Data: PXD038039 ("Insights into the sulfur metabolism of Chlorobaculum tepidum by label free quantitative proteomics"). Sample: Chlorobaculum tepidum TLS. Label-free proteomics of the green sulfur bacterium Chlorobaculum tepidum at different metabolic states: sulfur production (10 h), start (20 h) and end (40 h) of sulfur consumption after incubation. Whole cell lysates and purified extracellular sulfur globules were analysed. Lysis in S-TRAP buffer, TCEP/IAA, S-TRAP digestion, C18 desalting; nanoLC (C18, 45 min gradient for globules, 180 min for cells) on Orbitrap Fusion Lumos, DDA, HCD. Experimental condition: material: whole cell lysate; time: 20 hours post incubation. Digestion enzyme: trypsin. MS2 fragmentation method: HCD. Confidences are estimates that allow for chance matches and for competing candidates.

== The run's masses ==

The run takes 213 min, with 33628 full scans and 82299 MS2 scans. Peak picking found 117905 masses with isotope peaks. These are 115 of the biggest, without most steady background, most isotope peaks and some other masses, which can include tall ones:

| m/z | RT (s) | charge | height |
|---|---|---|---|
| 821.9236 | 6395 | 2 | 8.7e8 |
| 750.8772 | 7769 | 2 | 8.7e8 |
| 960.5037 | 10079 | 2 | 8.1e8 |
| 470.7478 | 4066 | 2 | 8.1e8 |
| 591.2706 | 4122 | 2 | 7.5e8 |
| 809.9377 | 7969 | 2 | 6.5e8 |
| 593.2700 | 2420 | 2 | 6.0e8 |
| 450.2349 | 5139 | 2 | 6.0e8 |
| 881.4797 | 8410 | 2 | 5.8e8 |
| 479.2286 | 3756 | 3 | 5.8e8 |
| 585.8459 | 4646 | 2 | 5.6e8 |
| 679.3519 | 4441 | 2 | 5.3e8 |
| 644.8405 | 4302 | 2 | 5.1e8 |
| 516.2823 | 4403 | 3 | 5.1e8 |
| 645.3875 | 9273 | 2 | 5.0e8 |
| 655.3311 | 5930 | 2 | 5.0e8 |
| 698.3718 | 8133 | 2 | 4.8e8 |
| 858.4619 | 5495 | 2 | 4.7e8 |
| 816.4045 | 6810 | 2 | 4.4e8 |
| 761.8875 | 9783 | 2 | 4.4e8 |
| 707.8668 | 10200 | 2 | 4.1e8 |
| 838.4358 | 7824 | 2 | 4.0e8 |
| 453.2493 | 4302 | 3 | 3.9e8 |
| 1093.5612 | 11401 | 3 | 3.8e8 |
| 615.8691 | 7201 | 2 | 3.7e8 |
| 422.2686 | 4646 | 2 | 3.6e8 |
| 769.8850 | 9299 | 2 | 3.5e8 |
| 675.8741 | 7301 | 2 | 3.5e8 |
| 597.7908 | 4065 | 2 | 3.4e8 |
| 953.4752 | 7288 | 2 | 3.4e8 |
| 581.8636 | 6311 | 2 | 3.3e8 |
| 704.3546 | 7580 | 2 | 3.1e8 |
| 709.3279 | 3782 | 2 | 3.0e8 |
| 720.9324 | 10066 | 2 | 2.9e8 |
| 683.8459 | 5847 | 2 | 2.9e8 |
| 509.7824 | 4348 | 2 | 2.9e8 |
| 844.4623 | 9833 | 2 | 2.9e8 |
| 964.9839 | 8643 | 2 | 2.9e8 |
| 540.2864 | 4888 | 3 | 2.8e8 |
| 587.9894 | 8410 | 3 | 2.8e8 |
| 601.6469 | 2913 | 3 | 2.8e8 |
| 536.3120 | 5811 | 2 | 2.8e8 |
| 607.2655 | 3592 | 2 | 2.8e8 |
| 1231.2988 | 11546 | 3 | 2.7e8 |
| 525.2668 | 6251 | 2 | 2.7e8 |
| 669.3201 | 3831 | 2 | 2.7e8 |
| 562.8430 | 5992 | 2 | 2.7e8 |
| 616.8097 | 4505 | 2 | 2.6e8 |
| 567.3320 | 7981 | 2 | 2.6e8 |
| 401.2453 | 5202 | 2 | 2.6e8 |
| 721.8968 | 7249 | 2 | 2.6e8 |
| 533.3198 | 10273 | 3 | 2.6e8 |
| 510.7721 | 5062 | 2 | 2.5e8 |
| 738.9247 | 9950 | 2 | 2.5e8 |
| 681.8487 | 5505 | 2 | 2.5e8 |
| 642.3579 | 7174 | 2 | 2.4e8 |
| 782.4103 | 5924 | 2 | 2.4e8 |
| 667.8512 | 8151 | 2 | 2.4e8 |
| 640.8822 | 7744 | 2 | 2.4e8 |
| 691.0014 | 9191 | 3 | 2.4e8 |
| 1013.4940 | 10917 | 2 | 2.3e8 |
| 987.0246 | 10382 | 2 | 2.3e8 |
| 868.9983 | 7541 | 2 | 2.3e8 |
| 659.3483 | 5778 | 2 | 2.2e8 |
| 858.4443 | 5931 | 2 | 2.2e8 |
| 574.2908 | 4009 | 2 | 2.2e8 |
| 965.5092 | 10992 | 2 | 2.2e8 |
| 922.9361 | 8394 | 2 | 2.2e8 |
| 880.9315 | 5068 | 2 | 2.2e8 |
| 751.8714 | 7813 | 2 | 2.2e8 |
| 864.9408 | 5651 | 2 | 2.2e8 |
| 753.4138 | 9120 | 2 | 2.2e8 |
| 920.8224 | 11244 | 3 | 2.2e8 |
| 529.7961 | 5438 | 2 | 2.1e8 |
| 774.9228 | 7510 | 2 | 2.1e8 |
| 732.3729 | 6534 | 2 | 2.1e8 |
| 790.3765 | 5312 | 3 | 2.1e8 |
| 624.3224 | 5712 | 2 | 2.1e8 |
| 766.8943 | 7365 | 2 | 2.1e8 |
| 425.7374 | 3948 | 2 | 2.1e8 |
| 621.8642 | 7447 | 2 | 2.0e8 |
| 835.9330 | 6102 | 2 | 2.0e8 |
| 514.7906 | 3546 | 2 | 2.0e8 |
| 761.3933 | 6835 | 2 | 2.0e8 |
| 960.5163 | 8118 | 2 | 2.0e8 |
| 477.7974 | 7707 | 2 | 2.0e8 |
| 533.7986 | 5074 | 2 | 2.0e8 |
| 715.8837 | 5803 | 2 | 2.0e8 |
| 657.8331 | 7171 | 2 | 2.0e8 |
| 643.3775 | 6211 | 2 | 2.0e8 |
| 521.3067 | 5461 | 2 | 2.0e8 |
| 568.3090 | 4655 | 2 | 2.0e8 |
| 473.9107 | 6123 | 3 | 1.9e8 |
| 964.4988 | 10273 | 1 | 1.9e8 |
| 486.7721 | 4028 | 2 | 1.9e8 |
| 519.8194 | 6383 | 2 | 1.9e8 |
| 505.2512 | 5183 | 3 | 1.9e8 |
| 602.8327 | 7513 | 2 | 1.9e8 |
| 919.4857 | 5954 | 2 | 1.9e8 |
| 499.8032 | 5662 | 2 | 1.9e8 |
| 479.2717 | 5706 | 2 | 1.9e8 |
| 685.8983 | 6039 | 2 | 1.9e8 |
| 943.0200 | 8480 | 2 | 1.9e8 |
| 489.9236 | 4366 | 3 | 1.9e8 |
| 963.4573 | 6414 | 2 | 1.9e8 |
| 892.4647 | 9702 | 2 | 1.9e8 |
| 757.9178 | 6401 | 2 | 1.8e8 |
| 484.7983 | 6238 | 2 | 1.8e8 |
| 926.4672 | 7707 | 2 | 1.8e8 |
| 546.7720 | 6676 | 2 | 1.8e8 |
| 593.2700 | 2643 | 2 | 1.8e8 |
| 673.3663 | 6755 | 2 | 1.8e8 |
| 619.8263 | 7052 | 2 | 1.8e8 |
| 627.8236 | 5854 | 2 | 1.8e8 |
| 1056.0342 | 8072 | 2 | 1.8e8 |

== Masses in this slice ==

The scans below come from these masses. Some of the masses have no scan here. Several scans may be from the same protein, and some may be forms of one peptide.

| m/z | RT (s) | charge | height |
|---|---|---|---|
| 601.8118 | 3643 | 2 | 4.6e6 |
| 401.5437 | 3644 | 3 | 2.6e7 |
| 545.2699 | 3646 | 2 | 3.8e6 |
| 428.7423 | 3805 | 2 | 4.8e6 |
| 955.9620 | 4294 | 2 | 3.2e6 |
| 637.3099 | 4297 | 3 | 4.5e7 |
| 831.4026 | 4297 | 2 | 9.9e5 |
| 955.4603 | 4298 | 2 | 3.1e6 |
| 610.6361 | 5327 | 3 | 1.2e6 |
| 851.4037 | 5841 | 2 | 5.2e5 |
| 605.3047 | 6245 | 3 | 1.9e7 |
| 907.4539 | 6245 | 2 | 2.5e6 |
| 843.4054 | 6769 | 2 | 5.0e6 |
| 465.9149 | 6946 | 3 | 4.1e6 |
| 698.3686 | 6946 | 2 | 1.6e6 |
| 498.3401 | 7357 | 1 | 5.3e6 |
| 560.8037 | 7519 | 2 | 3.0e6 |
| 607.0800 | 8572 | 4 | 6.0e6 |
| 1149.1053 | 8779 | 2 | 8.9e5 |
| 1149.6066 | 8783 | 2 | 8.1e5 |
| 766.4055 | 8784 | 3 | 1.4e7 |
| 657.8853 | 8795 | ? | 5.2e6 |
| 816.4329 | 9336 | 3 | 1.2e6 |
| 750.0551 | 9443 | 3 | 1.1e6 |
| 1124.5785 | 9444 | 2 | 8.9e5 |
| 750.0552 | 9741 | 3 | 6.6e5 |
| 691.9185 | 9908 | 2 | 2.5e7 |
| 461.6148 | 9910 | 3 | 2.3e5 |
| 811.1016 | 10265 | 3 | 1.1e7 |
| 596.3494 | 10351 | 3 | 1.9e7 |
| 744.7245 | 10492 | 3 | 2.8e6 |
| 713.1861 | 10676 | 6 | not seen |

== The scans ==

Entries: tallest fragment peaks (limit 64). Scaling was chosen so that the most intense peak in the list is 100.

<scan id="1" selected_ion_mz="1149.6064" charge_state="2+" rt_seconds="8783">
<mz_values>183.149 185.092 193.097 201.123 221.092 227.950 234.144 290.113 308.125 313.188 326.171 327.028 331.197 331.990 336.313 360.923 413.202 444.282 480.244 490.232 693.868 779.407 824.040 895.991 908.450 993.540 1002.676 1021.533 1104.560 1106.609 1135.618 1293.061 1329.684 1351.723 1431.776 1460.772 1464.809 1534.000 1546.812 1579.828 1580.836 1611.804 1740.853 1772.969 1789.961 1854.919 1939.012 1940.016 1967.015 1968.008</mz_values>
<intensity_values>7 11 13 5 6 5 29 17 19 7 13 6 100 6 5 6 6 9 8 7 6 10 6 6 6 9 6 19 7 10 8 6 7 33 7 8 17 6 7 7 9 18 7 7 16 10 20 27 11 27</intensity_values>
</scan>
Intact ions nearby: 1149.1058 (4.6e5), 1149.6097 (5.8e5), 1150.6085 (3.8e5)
Call: GYSLSPLDIPERPADELLPSK selected as M+1 (confidence 0.99)
Protein: Probable glycine dehydrogenase (decarboxylating) subunit 2 (gcvPB, Q8KAN3)
Fragment matches: 331.197 y3+, 1351.723 y12+, 234.144 y2+, 1940.016 a18+ M+1, 1968.008 b18+ M+1, 1939.012 a18+, 308.125 b3+, 1611.804 b15+, 1464.809 y13+, 290.113 b3-H2O+, 1789.961 y16+, 326.171 int(PLD), 193.097 a2+, 185.092 int(SP), 1967.015 b18+, 444.282 y4+, 1580.836 y14+ M+1, 1740.853 b16+, 490.232 b5-H2O+, 1579.828 y14+, 313.188 y3-H2O+, 413.202 int(SPLD), 221.092 b2+, 201.123 int(SL)

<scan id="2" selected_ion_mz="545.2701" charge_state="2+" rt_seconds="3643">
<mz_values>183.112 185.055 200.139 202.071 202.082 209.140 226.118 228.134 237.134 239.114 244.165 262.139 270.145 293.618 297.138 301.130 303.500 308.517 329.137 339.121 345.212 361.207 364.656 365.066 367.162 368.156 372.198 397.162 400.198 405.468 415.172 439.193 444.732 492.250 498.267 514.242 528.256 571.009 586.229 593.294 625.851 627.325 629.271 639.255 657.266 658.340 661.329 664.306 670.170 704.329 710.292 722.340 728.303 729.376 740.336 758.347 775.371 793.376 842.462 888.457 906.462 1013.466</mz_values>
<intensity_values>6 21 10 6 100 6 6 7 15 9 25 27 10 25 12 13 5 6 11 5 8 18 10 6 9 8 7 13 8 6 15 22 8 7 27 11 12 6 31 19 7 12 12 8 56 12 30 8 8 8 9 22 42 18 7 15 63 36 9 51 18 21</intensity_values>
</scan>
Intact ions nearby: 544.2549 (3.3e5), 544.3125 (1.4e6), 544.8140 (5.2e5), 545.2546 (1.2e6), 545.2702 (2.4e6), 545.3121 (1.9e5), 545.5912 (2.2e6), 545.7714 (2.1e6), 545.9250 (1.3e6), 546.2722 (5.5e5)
Call: SNLNYHVDK (confidence 0.99)
Protein: Probable glycine dehydrogenase (decarboxylating) subunit 2 (gcvPB, Q8KAN3)
Fragment matches: 202.082 b2+, 775.371 y6+, 888.457 y7+, 661.329 y5+, 262.139 y2+, 498.267 y4+, 185.055 b2-NH3+, 361.207 y3+, 415.172 int(NYH), 758.347 y6-NH3+, 528.256 int(LNYH), 514.242 int(NYHV), 444.732 y7++, 400.198 int(YHV)

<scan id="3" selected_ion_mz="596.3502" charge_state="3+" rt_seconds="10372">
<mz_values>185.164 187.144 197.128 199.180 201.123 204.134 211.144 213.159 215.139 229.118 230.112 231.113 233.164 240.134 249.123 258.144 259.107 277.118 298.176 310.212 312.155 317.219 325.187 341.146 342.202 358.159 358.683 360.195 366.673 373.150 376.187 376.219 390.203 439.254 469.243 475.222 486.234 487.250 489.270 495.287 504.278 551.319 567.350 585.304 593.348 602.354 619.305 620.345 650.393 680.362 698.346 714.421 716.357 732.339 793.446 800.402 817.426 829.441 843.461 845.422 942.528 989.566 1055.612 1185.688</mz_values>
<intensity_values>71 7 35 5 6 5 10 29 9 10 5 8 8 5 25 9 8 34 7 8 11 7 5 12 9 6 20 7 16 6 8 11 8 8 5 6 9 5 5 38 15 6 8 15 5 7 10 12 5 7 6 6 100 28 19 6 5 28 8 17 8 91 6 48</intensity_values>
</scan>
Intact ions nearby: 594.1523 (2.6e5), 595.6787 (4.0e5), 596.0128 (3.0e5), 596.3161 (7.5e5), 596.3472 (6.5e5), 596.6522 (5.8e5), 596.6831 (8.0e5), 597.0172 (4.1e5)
Call: LVEFLPVPVIEKFEK (confidence 0.99)
Protein: Probable glycine dehydrogenase (decarboxylating) subunit 2 (gcvPB, Q8KAN3)
Fragment matches: 989.566 y8+, 185.164 a2+, 1185.688 y10+, 495.287 y8++, 213.159 b2+, 793.446 y6+, 258.144 y2-H2O+, 342.202 b3+, 376.187 int(VEF), 567.350 int(PVIEK), 390.203 int(EFL), 310.212 int(LPV), 439.254 int(PVIE), 602.354 b5+, 680.362 y5+, 551.319 y4+, 714.421 y12-H2O++, 593.348 y10++, 489.270 b4+

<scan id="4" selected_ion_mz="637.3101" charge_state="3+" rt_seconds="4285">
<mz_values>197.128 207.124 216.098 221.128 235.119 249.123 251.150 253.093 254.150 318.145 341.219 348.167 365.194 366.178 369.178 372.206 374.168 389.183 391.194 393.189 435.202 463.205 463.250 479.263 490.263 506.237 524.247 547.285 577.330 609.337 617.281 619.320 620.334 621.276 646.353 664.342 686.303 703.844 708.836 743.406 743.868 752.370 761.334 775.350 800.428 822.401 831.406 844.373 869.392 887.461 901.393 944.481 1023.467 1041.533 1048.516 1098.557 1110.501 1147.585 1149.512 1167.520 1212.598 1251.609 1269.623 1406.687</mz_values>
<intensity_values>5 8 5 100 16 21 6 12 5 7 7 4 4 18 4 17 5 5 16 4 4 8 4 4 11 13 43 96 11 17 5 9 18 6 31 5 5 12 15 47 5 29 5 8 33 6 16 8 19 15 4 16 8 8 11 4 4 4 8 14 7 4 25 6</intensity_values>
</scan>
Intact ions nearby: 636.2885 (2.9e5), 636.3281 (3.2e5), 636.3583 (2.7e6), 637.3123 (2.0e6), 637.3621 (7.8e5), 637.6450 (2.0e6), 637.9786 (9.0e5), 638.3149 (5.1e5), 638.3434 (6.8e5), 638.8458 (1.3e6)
Call: TFSAPHGGGGPGSGPVGVSER (confidence 0.99)
Protein: Probable glycine dehydrogenase (decarboxylating) subunit 2 (gcvPB, Q8KAN3)
Fragment matches: 221.128 a2+, 547.285 y5+, 743.406 y7+, 800.428 y8+, 646.353 y6+, 752.370 y17++, 1269.623 y15+, 249.123 b2+, 869.392 b10+, 372.206 y7++, 235.119 int(PH), 391.194 y3+, 831.406 y19++, 944.481 y10+, 887.461 y9+, 1167.520 b14+, 703.844 y16++, 490.263 y4+, 1041.533 y11+, 1149.512 b14-H2O+, 463.205 int(PHGGGG), 207.124 int(PH-CO), 1023.467 b12+, 318.145 b3-H2O+, 1212.598 y14+, 1406.687 y16+, 822.401 y19-H2O++, 254.150 int(GPV), 374.168 y3-NH3+, 197.128 int(PV), 389.183 b4-H2O+, 1098.557 y12+, 1110.501 b13+, 393.189 int(SAPH), 435.202 b10++, 1251.609 y15-H2O+

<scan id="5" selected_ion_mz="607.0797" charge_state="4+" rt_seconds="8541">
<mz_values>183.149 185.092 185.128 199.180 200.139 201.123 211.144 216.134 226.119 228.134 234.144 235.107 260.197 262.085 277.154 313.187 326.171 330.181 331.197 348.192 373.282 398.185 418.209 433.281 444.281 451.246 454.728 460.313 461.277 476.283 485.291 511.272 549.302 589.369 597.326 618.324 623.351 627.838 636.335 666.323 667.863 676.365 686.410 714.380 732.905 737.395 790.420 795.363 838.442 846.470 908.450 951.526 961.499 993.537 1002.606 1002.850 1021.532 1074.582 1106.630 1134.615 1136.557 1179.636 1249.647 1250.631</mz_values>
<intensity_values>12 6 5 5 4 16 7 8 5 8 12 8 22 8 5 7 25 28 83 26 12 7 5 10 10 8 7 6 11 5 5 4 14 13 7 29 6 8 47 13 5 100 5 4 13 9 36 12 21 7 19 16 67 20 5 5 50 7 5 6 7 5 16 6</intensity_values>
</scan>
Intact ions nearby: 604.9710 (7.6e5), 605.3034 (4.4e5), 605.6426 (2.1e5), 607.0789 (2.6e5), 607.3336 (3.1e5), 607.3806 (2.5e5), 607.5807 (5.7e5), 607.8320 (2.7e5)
Call: KGYSLSPLDIPERPADELLPSK (confidence 0.90)
Protein: Probable glycine dehydrogenase (decarboxylating) subunit 2 (gcvPB, Q8KAN3)
Fragment matches: 676.365 y12++, 331.197 y3+, 961.499 b9+, 636.335 b6+, 790.420 y14++, 618.324 b6-H2O+, 326.171 int(PLD), 838.442 y15-NH3++, 201.123 int(SL), 549.302 b5+, 732.905 y13++, 666.323 int(PERPAD), 234.144 y2+, 183.149 int(PL-CO), 444.281 y4+, 451.246 y12+++, 627.838 y11++, 216.134 y2-H2O+, 597.326 y16+++, 211.144 int(PL), 846.470 b8+, 313.187 y3-H2O+, 1074.582 b10+, 185.092 int(SP), 686.410 y6+, 418.209 b4-H2O+

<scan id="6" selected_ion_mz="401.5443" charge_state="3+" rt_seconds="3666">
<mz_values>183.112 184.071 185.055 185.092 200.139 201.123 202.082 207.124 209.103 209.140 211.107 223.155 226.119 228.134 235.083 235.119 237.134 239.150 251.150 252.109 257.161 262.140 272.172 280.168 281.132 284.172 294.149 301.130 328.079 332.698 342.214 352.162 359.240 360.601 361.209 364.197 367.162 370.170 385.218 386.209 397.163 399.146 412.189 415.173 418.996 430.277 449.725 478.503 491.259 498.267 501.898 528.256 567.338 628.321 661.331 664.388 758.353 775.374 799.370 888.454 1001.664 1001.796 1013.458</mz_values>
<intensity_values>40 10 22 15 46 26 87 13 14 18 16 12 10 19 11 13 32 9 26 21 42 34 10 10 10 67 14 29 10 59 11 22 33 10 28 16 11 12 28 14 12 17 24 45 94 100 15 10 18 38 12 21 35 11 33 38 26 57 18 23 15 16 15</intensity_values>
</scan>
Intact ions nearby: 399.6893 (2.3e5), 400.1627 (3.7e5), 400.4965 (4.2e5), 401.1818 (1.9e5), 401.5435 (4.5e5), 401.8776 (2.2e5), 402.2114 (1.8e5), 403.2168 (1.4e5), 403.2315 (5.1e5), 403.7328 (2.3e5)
Compared with scan 2, the neutral mass is about 113.09 Da heavier. Shared peaks include scan 2's y2+, y3+, y4+, y5+, y6+ and y7+.
Call: LSNLNYHVDK (confidence 0.99)
Protein: Probable glycine dehydrogenase (decarboxylating) subunit 2 (gcvPB, Q8KAN3)
Fragment matches: 775.374 y6+, 183.112 b2-H2O+, 498.267 y4+, 262.140 y2+, 661.331 y5+, 361.209 y3+, 201.123 b2+, 758.353 y6-NH3+, 888.454 y7+

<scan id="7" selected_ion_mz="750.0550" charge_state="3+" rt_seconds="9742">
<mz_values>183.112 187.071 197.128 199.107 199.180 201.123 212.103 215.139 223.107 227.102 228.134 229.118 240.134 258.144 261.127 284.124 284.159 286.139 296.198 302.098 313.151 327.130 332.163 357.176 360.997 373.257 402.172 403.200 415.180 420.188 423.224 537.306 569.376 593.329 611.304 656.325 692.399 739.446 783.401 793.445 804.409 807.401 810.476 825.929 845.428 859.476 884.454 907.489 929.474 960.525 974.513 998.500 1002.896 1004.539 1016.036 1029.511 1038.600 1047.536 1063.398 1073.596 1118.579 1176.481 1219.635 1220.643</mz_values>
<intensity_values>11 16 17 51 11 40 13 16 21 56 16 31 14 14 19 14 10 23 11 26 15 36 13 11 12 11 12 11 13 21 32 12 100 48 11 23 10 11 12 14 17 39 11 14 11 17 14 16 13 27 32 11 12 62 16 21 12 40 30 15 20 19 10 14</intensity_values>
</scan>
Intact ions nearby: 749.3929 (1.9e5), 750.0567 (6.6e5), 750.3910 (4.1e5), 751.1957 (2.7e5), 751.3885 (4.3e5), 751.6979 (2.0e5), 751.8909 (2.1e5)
Call: LDGEVAALM(ox)LTNPNTVGIFEK (confidence 0.99)
Protein: Probable glycine dehydrogenase (decarboxylating) subunit 2 (gcvPB, Q8KAN3)
Fragment matches: 1004.539 y9+, 593.329 y5+, 201.123 a2+, 423.224 y3+, 229.118 b2+, 302.098 int(DGE), 656.325 b7+, 286.139 b3+, 1118.579 y10+, 907.489 y8+, 313.151 int(TNP), 1220.643 y11+ M+1, 793.445 y7+, 258.144 a3+, 415.180 b4+, 332.163 int(ALM(ox)), 403.200 int(AALM(ox)), 357.176 int(GEVA), 692.399 y6+, 1219.635 y11+

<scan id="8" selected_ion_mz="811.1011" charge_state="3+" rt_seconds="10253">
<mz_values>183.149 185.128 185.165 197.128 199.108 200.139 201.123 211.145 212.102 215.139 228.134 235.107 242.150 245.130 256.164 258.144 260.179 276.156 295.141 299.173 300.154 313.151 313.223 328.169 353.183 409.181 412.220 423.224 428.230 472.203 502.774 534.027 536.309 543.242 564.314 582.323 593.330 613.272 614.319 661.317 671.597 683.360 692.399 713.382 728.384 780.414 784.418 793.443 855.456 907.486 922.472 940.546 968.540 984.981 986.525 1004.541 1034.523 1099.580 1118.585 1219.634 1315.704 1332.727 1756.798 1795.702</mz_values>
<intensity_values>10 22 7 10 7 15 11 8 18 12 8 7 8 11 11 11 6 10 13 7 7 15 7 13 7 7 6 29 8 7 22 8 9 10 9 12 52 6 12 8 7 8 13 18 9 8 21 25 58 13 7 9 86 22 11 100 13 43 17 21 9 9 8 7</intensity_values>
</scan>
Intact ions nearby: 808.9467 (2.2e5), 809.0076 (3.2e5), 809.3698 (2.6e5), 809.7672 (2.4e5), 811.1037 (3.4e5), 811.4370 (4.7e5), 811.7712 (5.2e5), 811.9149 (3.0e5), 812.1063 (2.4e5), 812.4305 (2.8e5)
Against scan 7, this peptide measures about 183.14 Da heavier. Shared peaks include that scan's y3+, y5+, y6+, y7+, y8+, y9+, y10+ and y11+.
Call: AKLDGEVAALMLTNPNTVGIFEK (confidence 0.99)
Protein: Probable glycine dehydrogenase (decarboxylating) subunit 2 (gcvPB, Q8KAN3)
Fragment matches: 1004.541 y9+, 968.540 b10+, 855.456 b9+, 593.330 y5+, 1099.580 b11+, 423.224 y3+, 793.443 y7+, 185.128 int(AL), 502.774 y9++, 1219.634 y11+, 784.418 b8+, 212.102 int(NP), 713.382 b7+, 1118.585 y10+, 313.151 int(TNP), 200.139 b2+, 907.486 y8+, 692.399 y6+, 295.141 int(TNP-H2O), 215.139 int(LT), 582.323 int(PNTVGI), 614.319 b6+, 201.123 int(TV), 986.525 y9-H2O+, 245.130 int(LM), 256.164 int(AAL), 258.144 y2-H2O+, 276.156 y2+, 197.128 int(LT-H2O), 1315.704 y12-NH3+, 1332.727 y12+, 536.309 y4+, 940.546 a10+, 780.414 y14-NH3++, 242.150 int(VAA), 428.230 b9++, 313.223 b3+, 300.154 int(EVA), 412.220 int(PNTV)

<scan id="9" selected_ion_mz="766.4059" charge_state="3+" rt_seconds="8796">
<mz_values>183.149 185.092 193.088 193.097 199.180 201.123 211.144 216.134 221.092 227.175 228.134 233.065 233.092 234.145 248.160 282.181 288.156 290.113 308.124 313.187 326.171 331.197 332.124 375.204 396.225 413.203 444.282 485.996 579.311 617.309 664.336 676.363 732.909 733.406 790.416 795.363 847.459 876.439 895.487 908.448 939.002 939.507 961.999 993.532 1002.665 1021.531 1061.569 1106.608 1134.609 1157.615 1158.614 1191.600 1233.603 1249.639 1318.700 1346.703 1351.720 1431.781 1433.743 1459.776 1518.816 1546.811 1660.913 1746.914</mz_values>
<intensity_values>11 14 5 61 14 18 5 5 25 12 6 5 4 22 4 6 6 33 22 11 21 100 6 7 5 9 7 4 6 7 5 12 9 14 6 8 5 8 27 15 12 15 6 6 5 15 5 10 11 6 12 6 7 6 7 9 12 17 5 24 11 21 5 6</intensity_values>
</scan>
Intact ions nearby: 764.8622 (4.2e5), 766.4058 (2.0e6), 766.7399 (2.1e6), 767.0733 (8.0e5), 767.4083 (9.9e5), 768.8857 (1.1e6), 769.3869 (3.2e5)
Relative to scan 5, the neutral mass is about 128.09 Da lighter. The peaks in common include that scan's y2+, y3+, y4+, y12++, y13++ and y14++.
Call: GYSLSPLDIPERPADELLPSK (confidence 0.99)
Protein: Probable glycine dehydrogenase (decarboxylating) subunit 2 (gcvPB, Q8KAN3)
Fragment matches: 331.197 y3+, 193.097 a2+, 290.113 b3-H2O+, 895.487 y16++, 221.092 b2+, 234.145 y2+, 308.124 b3+, 326.171 int(PLD), 201.123 int(SL), 939.507 y17++ M+1, 199.180 int(LL-CO), 185.092 int(SP), 733.406 y13++ M+1, 227.175 int(LL), 1351.720 y12+, 939.002 y17++, 676.363 y12++, 313.187 y3-H2O+, 183.149 int(PL-CO), 732.909 y13++, 413.203 int(SPLD), 444.282 y4+, 288.156 int(SLS), 790.416 y14++, 211.144 int(PL), 216.134 y2-H2O+

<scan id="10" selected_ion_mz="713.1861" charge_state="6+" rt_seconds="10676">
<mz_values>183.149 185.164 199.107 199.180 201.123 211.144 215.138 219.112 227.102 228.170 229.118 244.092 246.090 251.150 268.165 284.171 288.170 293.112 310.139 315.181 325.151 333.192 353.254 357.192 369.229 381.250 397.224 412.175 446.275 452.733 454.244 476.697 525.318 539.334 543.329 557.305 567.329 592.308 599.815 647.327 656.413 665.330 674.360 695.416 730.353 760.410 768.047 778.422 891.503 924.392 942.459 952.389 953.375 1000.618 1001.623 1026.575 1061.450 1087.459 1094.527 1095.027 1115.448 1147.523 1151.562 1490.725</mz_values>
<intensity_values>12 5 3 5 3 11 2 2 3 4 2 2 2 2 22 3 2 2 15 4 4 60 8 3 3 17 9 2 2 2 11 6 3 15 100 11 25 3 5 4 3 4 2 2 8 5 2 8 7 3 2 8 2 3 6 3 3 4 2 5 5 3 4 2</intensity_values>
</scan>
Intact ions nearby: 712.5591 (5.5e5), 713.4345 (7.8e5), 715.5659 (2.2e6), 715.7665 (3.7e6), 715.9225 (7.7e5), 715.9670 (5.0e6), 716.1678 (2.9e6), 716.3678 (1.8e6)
Call: LVHGNGSLLYMDGANMNALLGITRPGDMGFDVMHYNLHK selected as M+2 (confidence 0.55)
Protein: Probable glycine dehydrogenase (decarboxylating) subunit 2 (gcvPB, Q8KAN3), if the peptide is right
Fragment matches: 778.422 b8+, 891.503 b9+, 760.410 b8-H2O+, 1095.027 y19++ M+1, 185.164 a2+, 665.330 b7+, 647.327 b7-H2O+, 284.171 y2+, 1094.527 y19++, 942.459 y7+, 674.360 y5+

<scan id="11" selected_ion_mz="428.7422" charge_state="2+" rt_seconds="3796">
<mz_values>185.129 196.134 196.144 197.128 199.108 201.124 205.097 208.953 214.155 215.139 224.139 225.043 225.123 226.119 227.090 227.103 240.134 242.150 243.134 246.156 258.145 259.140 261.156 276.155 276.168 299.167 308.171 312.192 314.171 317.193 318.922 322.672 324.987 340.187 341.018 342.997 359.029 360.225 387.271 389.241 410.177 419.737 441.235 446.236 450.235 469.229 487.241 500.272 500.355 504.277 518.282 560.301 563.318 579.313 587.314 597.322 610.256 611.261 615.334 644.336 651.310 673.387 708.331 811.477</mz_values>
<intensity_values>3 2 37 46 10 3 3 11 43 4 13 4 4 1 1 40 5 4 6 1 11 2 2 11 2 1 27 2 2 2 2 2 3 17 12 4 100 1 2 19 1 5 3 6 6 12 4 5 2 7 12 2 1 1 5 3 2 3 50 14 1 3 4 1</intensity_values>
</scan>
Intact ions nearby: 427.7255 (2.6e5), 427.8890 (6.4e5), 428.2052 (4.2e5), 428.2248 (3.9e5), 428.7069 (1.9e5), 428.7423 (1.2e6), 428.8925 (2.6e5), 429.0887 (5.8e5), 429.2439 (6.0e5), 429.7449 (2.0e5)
Call: QIPEIEK (confidence 0.98)
Protein: Probable glycine dehydrogenase (decarboxylating) subunit 2 (gcvPB, Q8KAN3)
Fragment matches: 615.334 y5+, 214.155 a2+, 308.171 y5++, 389.241 y3+, 340.187 int(IPE), 224.139 b2-H2O+, 518.282 y4+, 469.229 int(PEIE), 276.155 y2+, 258.145 y2-H2O+, 450.235 b4-H2O+, 500.272 y4-H2O+, 419.737 precursor-H2O++, 242.150 b2+, 225.123 b2-NH3+, 597.322 y5-H2O+, 299.167 y5-H2O++, 563.318 b5-H2O+

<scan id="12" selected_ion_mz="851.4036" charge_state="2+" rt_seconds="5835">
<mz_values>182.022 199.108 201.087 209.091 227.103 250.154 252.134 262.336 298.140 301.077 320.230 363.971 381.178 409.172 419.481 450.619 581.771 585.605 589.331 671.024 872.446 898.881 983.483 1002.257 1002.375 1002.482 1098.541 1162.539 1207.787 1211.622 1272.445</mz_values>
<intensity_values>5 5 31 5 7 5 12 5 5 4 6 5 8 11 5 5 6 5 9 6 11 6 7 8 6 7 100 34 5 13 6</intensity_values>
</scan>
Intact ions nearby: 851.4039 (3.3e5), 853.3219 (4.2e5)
Call: EPAELPEM(ox)AESEVVR (confidence 0.90)
Protein: Probable glycine dehydrogenase (decarboxylating) subunit 2 (gcvPB, Q8KAN3)
Fragment matches: 1098.541 y10-CH4SO+, 1162.539 y10+, 1211.622 y11-CH4SO+, 409.172 b4-H2O+, 872.446 y8-CH4SO+, 589.331 y5+, 227.103 b2+, 581.771 y10++, 199.108 a2+, 298.140 b3+, 209.091 b2-H2O+

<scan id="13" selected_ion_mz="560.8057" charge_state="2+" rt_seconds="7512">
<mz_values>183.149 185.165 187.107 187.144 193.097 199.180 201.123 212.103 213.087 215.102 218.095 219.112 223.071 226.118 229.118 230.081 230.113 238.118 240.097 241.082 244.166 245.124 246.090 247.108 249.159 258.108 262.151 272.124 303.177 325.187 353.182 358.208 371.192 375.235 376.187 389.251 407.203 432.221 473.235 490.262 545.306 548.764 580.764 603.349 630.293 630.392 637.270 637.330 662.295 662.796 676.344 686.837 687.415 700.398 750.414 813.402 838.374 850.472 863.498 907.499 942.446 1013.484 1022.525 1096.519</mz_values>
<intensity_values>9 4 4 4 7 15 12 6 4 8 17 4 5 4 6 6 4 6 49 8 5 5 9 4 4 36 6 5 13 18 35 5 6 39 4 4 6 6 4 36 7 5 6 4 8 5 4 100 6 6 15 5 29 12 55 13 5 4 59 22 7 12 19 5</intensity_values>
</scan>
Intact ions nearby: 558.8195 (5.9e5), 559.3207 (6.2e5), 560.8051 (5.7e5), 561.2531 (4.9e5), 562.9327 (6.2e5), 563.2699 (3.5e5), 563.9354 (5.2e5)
Call: EQLIFDLSR (confidence 0.99)
Protein: Probable glycine dehydrogenase (decarboxylating) subunit 2 (gcvPB, Q8KAN3)
Fragment matches: 637.330 y5+, 863.498 y7+, 750.414 y6+, 240.097 b2-H2O+, 375.235 y3+, 490.262 y4+, 258.108 b2+, 353.182 b3-H2O+, 201.123 int(LS), 241.082 b2-NH3+, 229.118 int(DL), 371.192 b3+, 262.151 y2+, 245.124 y2-NH3+, 358.208 y3-NH3+, 230.113 a2+, 376.187 int(IFD), 473.235 y4-NH3+

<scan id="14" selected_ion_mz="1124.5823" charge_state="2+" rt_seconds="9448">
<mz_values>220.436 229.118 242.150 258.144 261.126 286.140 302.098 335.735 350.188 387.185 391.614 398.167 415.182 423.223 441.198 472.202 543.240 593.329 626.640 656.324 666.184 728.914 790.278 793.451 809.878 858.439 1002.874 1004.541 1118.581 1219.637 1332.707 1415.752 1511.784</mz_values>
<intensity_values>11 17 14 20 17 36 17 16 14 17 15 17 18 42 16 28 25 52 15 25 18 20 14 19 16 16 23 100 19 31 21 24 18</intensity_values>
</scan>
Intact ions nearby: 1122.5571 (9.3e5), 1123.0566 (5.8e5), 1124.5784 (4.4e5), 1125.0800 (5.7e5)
The same neutral mass as scan 7, in a different charge state, but 5 min earlier. Shared peaks include scan 7's b4+, b7+, y3+, y5+, y7+, y9+, y10+ and y11+.
Call: LDGEVAALM(ox)LTNPNTVGIFEK (confidence 0.99)
Protein: Probable glycine dehydrogenase (decarboxylating) subunit 2 (gcvPB, Q8KAN3)
Fragment matches: 1004.541 y9+, 593.329 y5+, 423.223 y3+, 286.140 b3+, 1219.637 y11+, 656.324 b7+, 1415.752 y13-CH4SO+, 1332.707 y12+, 258.144 a3+, 1118.581 y10+, 793.451 y7+, 415.182 b4+, 229.118 b2+, 387.185 a4+, 261.126 int(LM(ox)), 302.098 int(DGE), 242.150 int(VAA)

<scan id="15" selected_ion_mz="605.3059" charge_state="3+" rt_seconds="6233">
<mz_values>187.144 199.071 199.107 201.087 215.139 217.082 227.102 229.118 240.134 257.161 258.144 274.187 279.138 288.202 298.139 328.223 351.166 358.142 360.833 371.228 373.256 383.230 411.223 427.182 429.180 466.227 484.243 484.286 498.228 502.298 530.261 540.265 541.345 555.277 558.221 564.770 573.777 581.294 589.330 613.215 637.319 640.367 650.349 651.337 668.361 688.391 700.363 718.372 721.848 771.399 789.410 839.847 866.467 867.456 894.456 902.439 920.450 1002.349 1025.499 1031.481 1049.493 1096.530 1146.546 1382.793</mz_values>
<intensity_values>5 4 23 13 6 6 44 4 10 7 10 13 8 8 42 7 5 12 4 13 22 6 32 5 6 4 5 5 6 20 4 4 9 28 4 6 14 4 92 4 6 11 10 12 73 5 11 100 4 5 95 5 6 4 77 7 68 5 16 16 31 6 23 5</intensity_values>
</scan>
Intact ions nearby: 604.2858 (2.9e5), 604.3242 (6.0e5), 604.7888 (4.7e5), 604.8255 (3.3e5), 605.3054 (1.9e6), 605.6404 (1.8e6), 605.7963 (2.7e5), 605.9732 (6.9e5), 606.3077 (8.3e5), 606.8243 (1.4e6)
Call: KEPAELPEMAESEVVR (confidence 0.99)
Protein: Probable glycine dehydrogenase (decarboxylating) subunit 2 (gcvPB, Q8KAN3)
Fragment matches: 718.372 y6+, 789.410 y7+, 589.330 y5+, 894.456 b8+, 668.361 b6+, 920.450 y8+, 227.102 int(EP), 298.139 int(EPA), 411.223 int(PAEL), 1049.493 y9+, 555.277 b5+, 1146.546 y10+, 199.107 int(EP-CO), 373.256 y3+, 502.298 y4+, 1025.499 b9+, 1031.481 y9-H2O+, 573.777 y10++, 274.187 y2+, 201.087 int(AE), 651.337 b6-NH3+, 358.142 int(PEM), 700.363 y6-H2O+, 640.367 a6+, 240.134 b2-H2O+, 650.349 b6-H2O+, 258.144 b2+, 902.439 y8-H2O+, 257.161 y2-NH3+, 429.180 int(PEMA), 1096.530 b10+, 217.082 int(ES), 866.467 a8+, 637.319 int(PAELPE), 564.770 y10-H2O++, 427.182 int(EPAE), 484.286 y4-H2O+, 771.399 y7-H2O+, 199.071 int(ES-H2O), 558.221 int(PEMAE), 721.848 y13-NH3++, 229.118 int(EV)

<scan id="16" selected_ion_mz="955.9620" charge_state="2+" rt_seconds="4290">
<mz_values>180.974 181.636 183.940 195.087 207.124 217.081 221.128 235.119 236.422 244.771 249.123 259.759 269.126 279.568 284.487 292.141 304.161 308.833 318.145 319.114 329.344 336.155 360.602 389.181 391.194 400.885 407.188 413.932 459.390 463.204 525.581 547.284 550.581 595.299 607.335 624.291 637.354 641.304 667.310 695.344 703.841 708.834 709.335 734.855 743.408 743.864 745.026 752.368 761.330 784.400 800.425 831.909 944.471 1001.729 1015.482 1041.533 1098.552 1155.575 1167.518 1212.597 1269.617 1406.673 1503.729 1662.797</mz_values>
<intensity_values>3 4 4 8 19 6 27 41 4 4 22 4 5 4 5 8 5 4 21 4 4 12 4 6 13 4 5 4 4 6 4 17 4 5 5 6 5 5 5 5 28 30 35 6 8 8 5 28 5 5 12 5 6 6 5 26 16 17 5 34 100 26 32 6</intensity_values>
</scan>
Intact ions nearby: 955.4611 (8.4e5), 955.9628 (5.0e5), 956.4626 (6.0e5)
Call: TFSAPHGGGGPGSGPVGVSER selected as M+1 (confidence 0.99)
Protein: Probable glycine dehydrogenase (decarboxylating) subunit 2 (gcvPB, Q8KAN3)
Fragment matches: 1269.617 y15+, 235.119 int(PH), 1212.597 y14+, 1503.729 y17+, 752.368 y17++, 703.841 y16++, 221.128 a2+, 1406.673 y16+, 1041.533 y11+, 249.123 b2+, 318.145 b3-H2O+, 207.124 int(PH-CO), 1155.575 y13+, 547.284 y5+, 1098.552 y12+, 391.194 y3+, 800.425 y8+, 336.155 b3+, 195.087 int(HG), 292.141 int(PHG), 743.408 y7+, 389.181 b4-H2O+, 463.204 int(PHGGGG), 217.081 int(SE), 944.471 y10+, 1167.518 b14+, 407.188 b4+, 269.126 int(GGGP), 304.161 y2+, 641.304 b6+

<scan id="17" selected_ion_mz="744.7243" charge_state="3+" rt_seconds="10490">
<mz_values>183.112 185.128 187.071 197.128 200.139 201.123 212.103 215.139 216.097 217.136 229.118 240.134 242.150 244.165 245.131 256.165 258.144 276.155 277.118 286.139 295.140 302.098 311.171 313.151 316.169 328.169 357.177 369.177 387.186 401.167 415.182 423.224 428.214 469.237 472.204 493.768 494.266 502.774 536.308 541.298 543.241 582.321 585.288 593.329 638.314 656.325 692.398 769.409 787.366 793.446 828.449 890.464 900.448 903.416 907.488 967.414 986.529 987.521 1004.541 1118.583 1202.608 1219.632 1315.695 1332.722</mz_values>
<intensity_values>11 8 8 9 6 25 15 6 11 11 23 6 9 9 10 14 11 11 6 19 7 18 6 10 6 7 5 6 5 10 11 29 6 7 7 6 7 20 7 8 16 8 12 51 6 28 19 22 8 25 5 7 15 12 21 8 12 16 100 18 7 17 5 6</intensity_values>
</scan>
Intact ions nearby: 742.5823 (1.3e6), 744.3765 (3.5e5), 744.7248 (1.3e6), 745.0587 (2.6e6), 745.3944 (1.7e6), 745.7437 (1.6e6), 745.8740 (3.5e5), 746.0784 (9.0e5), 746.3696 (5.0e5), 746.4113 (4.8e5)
Against scan 7, the neutral mass is about 15.99 Da lighter. Recurring here: that scan's y3+, y5+, y6+, y7+, y8+, y9+, y10+ and y11+.
Call: LDGEVAALMLTNPNTVGIFEK (confidence 0.99)
Protein: Probable glycine dehydrogenase (decarboxylating) subunit 2 (gcvPB, Q8KAN3)
Fragment matches: 1004.541 y9+, 593.329 y5+, 423.224 y3+, 656.325 b7+, 793.446 y7+, 201.123 a2+, 229.118 b2+, 769.409 b8+, 907.488 y8+, 502.774 y9++, 286.139 b3+, 692.398 y6+, 302.098 int(DGE), 1118.583 y10+, 1219.632 y11+, 987.521 y9-NH3+, 212.103 int(NP), 900.448 b9+, 256.165 int(AAL), 585.288 b6+, 986.529 y9-H2O+, 415.182 b4+, 276.155 y2+, 217.136 int(LM-CO), 216.097 int(TN), 258.144 a3+, 401.167 int(DGEV), 313.151 int(TNP), 245.131 int(LM), 197.128 int(LT-H2O), 242.150 int(VAA), 185.128 int(AL), 187.071 int(GE), 582.321 int(PNTVGI), 494.266 y9-NH3++, 295.140 int(TNP-H2O), 1202.608 y11-NH3+, 469.237 int(PNTVG), 536.308 y4+, 890.464 y8-NH3+, 493.768 y9-H2O++, 316.169 int(ALM), 1332.722 y12+, 638.314 b7-H2O+, 277.118 int(FE), 215.139 int(LT), 1315.695 y12-NH3+, 387.186 a4+, 357.177 int(GEVA)

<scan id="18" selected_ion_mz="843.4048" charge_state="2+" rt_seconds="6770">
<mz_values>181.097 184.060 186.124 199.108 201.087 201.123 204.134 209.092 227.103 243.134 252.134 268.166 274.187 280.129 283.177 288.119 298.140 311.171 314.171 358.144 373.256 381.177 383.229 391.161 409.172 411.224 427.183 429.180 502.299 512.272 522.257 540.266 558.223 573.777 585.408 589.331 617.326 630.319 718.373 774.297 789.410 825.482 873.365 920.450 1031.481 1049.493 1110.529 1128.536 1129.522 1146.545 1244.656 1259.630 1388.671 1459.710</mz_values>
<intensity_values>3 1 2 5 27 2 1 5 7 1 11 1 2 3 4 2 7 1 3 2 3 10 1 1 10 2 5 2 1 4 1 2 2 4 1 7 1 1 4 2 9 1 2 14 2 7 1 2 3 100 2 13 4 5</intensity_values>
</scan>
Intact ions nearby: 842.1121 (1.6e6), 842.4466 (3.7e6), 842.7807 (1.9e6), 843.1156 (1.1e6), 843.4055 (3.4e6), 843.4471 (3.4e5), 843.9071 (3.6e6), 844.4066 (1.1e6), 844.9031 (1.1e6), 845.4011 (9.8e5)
Relative to scan 12, the neutral mass is about 16.00 Da lighter. Shared peaks include that scan's b2+, b3+ and y5+. Shifted by that mass, divided by the ion's charge: scan 12's y10+ to 1146.545, y10++ to 573.777.
Call: EPAELPEMAESEVVR (confidence 0.99)
Protein: Probable glycine dehydrogenase (decarboxylating) subunit 2 (gcvPB, Q8KAN3)
Fragment matches: 1146.545 y10+, 201.087 int(AE), 920.450 y8+, 1259.630 y11+, 409.172 b4-H2O+, 789.410 y7+, 298.140 b3+, 589.331 y5+, 1049.493 y9+, 227.103 b2+, 1459.710 y13+, 427.183 b4+, 209.092 b2-H2O+, 199.108 a2+, 1388.671 y12+, 573.777 y10++, 718.373 y6+, 512.272 a5+, 280.129 b3-H2O+, 373.256 y3+, 314.171 int(AEL), 1129.522 y10-NH3+, 1128.536 y10-H2O+, 558.223 int(PEMAE), 288.119 int(AES), 411.224 int(PAEL), 358.144 int(PEM), 429.180 int(PEMA), 274.187 y2+, 1031.481 y9-H2O+, 540.266 b5+, 243.134 int(EL), 522.257 b5-H2O+, 502.299 y4+, 630.319 y11++

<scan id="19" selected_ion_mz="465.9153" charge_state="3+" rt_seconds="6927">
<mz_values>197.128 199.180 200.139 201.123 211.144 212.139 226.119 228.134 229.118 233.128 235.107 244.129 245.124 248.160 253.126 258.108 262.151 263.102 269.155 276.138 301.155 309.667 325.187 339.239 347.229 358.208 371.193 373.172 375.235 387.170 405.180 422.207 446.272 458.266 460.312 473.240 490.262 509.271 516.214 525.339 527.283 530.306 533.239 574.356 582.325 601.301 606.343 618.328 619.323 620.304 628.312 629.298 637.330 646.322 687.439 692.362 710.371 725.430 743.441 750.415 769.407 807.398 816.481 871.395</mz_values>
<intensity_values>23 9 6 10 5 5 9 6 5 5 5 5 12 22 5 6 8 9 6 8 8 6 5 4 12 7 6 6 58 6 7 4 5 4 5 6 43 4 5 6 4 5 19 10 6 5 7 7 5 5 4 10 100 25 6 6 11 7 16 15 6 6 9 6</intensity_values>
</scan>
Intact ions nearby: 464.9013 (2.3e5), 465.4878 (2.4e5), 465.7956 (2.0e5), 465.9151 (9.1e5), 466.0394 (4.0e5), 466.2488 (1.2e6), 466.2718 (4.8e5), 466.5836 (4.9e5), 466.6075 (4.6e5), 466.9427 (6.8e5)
Relative to scan 13, this peptide measures about 275.13 Da heavier. The peaks in common include scan 13's y2+, y3+, y4+, y5+ and y6+. Moved by the same mass: that scan's b2+ to 533.239 (b4+ here), b3+ to 646.322 (b5+ here).
Call: M(ox)KEQLIFDLSR (confidence 0.99)
Protein: Probable glycine dehydrogenase (decarboxylating) subunit 2 (gcvPB, Q8KAN3)
Fragment matches: 637.330 y5+, 375.235 y3+, 490.262 y4+, 646.322 b5+, 533.239 b4+, 750.415 y6+, 245.124 y2-NH3+, 201.123 int(LS), 629.298 b5-NH3+, 263.102 int(FD), 262.151 y2+, 276.138 b2+, 405.180 b3+, 358.208 y3-NH3+, 618.328 a5+, 387.170 b3-H2O+, 582.325 b5-CH4SO+, 371.193 int(EQL), 473.240 y4-NH3+, 258.108 int(EQ), 212.139 b2-CH4SO+, 229.118 int(DL), 619.323 y5-H2O+, 235.107 int(FD-CO), 516.214 b4-NH3+, 620.304 y5-NH3+, 628.312 b5-H2O+

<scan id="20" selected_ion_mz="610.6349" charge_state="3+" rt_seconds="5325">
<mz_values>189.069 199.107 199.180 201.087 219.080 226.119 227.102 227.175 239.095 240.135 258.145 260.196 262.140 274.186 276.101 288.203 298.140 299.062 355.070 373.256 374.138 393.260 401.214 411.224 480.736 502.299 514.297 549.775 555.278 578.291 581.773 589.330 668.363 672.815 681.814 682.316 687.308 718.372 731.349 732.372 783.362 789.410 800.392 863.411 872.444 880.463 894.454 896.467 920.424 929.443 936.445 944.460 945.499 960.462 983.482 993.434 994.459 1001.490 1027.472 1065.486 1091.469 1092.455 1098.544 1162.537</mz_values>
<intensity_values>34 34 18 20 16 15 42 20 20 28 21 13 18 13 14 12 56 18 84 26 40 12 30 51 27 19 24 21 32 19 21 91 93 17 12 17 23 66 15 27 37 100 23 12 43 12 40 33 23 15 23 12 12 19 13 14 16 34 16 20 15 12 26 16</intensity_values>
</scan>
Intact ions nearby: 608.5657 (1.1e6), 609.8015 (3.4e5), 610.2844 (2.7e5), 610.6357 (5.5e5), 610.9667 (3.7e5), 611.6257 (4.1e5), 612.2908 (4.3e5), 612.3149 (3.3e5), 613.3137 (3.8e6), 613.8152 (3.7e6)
Against scan 15, the neutral mass is about 15.99 Da heavier. Recurring here: scan 15's b6+, b8+, y2+, y3+, y4+, y5+, y6+ and y7+. Moved by the same mass, divided by the ion's charge: scan 15's y8+ to 936.445, y9+ to 1065.486, y10+ to 1162.537, y10++ to 581.773.
Call: KEPAELPEM(ox)AESEVVR (confidence 0.99)
Protein: Probable glycine dehydrogenase (decarboxylating) subunit 2 (gcvPB, Q8KAN3)
Fragment matches: 789.410 y7+, 668.363 b6+, 589.330 y5+, 718.372 y6+, 298.140 int(EPA), 411.224 int(PAEL), 872.444 y8-CH4SO+, 894.454 b8+, 374.138 int(PEM(ox)), 1001.490 y9-CH4SO+, 555.278 b5+, 240.135 b2-H2O+, 373.256 y3+, 1098.544 y10-CH4SO+, 936.445 y8+, 581.773 y10++, 549.775 y10-CH4SO++, 258.145 b2+, 1065.486 y9+, 502.299 y4+, 1162.537 y10+, 274.186 y2+

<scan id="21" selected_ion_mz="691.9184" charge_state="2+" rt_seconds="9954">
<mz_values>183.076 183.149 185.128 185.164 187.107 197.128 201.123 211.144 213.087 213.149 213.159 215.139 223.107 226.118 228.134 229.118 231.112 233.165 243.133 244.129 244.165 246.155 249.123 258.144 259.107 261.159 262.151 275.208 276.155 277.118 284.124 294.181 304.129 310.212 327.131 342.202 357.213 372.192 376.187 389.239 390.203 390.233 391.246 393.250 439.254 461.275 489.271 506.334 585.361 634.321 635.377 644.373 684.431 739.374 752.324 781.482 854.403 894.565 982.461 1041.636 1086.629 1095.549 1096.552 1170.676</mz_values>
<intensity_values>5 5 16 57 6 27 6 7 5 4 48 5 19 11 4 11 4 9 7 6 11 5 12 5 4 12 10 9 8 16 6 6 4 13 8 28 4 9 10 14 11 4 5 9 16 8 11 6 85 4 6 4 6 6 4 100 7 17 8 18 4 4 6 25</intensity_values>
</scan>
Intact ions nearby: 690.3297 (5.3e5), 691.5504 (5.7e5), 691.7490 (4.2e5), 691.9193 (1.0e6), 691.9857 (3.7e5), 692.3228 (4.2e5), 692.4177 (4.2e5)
Compared with scan 3, this peptide measures about 404.21 Da lighter. Shared peaks include scan 3's b2+, b3+ and b4+. Moved by the same mass, divided by the ion's charge: scan 3's y5+ to 276.155 (y2+ here), y6+ to 389.239 (y3+ here), y8+ to 585.361 (y5+ here), y10+ to 781.482 (y7+ here), y10++ to 391.246 (y7++ here).
Call: LVEFLPVPVIEK (confidence 0.99)
Protein: Probable glycine dehydrogenase (decarboxylating) subunit 2 (gcvPB, Q8KAN3)
Fragment matches: 781.482 y7+, 585.361 y5+, 185.164 a2+, 213.159 b2+, 342.202 b3+, 197.128 int(PV), 1170.676 y10+, 1041.636 y9+, 894.565 y8+, 277.118 int(EF), 439.254 int(PVIE), 389.239 y3+, 310.212 int(LPV), 249.123 int(EF-CO), 261.159 int(FL), 489.271 b4+, 390.203 int(EFL), 229.118 int(VE), 376.187 int(VEF), 393.250 int(PVPV), 372.192 int(EFL-H2O), 233.165 int(FL-CO), 461.275 a4+, 276.155 y2+, 243.133 int(IE), 211.144 int(LP), 635.377 y11++, 294.181 int(PVP), 506.334 int(PVPVI), 201.123 int(VE-CO), 684.431 y6+, 183.149 int(LP-CO), 391.246 y7++, 215.139 int(IE-CO), 258.144 y2-H2O+, 259.107 int(EF-H2O)

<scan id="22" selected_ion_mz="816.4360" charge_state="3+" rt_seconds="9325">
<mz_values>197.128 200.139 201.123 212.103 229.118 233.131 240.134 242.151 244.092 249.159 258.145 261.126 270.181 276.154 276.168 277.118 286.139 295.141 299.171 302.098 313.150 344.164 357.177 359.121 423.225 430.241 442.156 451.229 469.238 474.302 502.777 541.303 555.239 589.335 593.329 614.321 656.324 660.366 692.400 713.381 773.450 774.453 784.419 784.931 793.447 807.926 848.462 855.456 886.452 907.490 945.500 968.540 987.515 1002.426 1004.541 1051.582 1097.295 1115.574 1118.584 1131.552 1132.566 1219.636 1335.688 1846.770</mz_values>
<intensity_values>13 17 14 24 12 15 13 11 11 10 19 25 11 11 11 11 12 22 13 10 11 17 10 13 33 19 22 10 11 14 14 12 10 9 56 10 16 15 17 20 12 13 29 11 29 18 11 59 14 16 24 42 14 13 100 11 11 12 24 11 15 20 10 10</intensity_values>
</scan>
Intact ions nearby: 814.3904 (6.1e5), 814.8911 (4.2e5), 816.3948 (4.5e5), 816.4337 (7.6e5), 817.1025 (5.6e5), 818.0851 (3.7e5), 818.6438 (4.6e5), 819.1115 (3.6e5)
Compared with scan 8, the neutral mass is about 16.00 Da heavier. Shared peaks include that scan's y5+, y6+, y7+, y8+, y9+, y9++, y10+ and y11+. Shifted by that mass: that scan's b11+ to 1115.574.
Call: AKLDGEVAALM(ox)LTNPNTVGIFEK (confidence 0.99)
Protein: Probable glycine dehydrogenase (decarboxylating) subunit 2 (gcvPB, Q8KAN3)
Fragment matches: 1004.541 y9+, 855.456 b9+, 593.329 y5+, 968.540 b10+, 423.225 y3+, 793.447 y7+, 784.419 b8+, 261.126 int(LM(ox)), 1118.584 y10+, 212.103 int(NP), 295.141 int(TNP-H2O), 1219.636 y11+, 713.381 b7+, 258.145 y2-H2O+, 200.139 b2+, 692.400 y6+, 907.490 y8+, 233.131 int(LM(ox)-CO), 502.777 y9++, 201.123 int(TV), 987.515 y9-NH3+, 286.139 int(LDG), 1115.574 b11+, 229.118 int(LD), 313.150 int(TNP), 270.181 int(VGI), 276.154 y2+, 277.118 int(FE), 242.151 int(VAA), 469.238 int(PNTVG), 1051.582 b11-CH4SO+, 614.321 b6+, 302.098 int(DGE), 357.177 int(GEVA)

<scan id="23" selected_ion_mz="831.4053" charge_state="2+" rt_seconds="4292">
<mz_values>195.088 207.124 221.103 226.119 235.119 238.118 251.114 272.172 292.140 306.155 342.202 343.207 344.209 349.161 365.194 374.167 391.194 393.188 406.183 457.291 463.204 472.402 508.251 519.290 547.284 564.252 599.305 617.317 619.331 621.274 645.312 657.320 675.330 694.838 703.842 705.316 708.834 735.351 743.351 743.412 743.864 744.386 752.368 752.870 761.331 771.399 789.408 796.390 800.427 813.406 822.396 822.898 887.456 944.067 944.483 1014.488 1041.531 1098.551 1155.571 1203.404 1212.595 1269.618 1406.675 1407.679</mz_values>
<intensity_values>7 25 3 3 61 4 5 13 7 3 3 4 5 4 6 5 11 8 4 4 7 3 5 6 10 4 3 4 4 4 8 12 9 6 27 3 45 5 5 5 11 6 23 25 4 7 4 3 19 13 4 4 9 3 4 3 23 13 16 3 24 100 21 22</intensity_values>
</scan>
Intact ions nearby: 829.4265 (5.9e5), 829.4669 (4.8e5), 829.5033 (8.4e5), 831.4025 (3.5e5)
Against scan 4, the neutral mass is about 248.11 Da lighter. The two peak together, so the shorter may have broken off the longer in the ion source. The peaks in common include scan 4's y10+, y11+, y12+, y14+, y15+, y16+, y16++ and y17++. Shifted by that mass: that scan's b10+ to 621.274 (b8+ here).
Call: SAPHGGGGPGSGPVGVSER (confidence 0.99)
Protein: Probable glycine dehydrogenase (decarboxylating) subunit 2 (gcvPB, Q8KAN3)
Fragment matches: 1269.618 y15+, 235.119 int(PH), 703.842 y16++, 752.870 y17++ M+1, 207.124 int(PH-CO), 1212.595 y14+, 1041.531 y11+, 752.368 y17++, 1407.679 y16+ M+1, 1406.675 y16+, 800.427 y8+, 1155.571 y13+, 1098.551 y12+, 391.194 y3+, 547.284 y5+, 887.456 y9+, 393.188 b4+, 195.088 int(HG), 463.204 int(PHGGGG), 292.140 int(PHG), 694.838 y16-H2O++, 365.194 a4+, 743.412 y7+, 374.167 y3-NH3+, 822.898 precursor-H2O++ M+1, 406.183 int(PHGGG), 944.483 y10+, 822.396 precursor-H2O++, 349.161 int(PHGG), 238.118 b3-H2O+, 621.274 b8+, 564.252 b7+, 306.155 int(APH)

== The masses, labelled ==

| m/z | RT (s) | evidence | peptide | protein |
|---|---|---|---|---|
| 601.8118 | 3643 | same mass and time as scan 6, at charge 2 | LSNLNYHVDK | gcvPB |
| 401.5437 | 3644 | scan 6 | LSNLNYHVDK | gcvPB |
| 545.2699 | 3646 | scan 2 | SNLNYHVDK | gcvPB |
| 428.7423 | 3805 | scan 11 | QIPEIEK | gcvPB |
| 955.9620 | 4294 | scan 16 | TFSAPHGGGGPGSGPVGVSER selected as M+1 | gcvPB |
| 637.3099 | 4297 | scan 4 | TFSAPHGGGGPGSGPVGVSER | gcvPB |
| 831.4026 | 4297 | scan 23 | SAPHGGGGPGSGPVGVSER | gcvPB |
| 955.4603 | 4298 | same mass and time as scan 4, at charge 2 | TFSAPHGGGGPGSGPVGVSER | gcvPB |
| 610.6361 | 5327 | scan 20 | KEPAELPEM(ox)AESEVVR | gcvPB |
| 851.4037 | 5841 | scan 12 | EPAELPEM(ox)AESEVVR | gcvPB |
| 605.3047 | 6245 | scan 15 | KEPAELPEMAESEVVR | gcvPB |
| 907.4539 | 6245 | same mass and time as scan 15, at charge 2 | KEPAELPEMAESEVVR | gcvPB |
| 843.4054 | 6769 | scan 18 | EPAELPEMAESEVVR | gcvPB |
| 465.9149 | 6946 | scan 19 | M(ox)KEQLIFDLSR | gcvPB |
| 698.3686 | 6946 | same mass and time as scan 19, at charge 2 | M(ox)KEQLIFDLSR | gcvPB |
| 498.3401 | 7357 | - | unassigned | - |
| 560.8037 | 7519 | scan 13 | EQLIFDLSR | gcvPB |
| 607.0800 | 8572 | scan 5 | KGYSLSPLDIPERPADELLPSK | gcvPB |
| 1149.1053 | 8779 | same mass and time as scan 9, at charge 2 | GYSLSPLDIPERPADELLPSK | gcvPB |
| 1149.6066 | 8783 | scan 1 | GYSLSPLDIPERPADELLPSK selected as M+1 | gcvPB |
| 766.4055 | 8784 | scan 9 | GYSLSPLDIPERPADELLPSK | gcvPB |
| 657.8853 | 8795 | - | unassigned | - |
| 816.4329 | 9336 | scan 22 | AKLDGEVAALM(ox)LTNPNTVGIFEK | gcvPB |
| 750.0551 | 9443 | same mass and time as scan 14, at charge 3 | LDGEVAALM(ox)LTNPNTVGIFEK | gcvPB |
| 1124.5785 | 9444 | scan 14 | LDGEVAALM(ox)LTNPNTVGIFEK | gcvPB |
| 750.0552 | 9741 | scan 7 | LDGEVAALM(ox)LTNPNTVGIFEK | gcvPB |
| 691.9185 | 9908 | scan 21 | LVEFLPVPVIEK | gcvPB |
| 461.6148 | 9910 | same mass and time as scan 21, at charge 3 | LVEFLPVPVIEK | gcvPB |
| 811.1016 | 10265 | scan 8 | AKLDGEVAALMLTNPNTVGIFEK | gcvPB |
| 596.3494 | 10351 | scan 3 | LVEFLPVPVIEKFEK | gcvPB |
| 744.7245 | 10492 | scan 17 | LDGEVAALMLTNPNTVGIFEK | gcvPB |
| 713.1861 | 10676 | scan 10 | LVHGNGSLLYMDGANMNALLGITRPGDMGFDVMHYNLHK selected as M+2 (uncertain) | gcvPB, if the peptide is right |

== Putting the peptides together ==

- Scans 1, 2, 3, 4, 5, 6, 7, 8, 9, 11, 12, 13, 14, 15, 16, 17, 18, 19, 20, 21, 22 and 23: 15 peptides of Probable glycine dehydrogenase (decarboxylating) subunit 2 (gcvPB, Q8KAN3). These scans cover residues 1-11, 15-36, 40-55, 60-69, 201-230 and 270-305 of its 486 residues. Scan 10 may belong here too.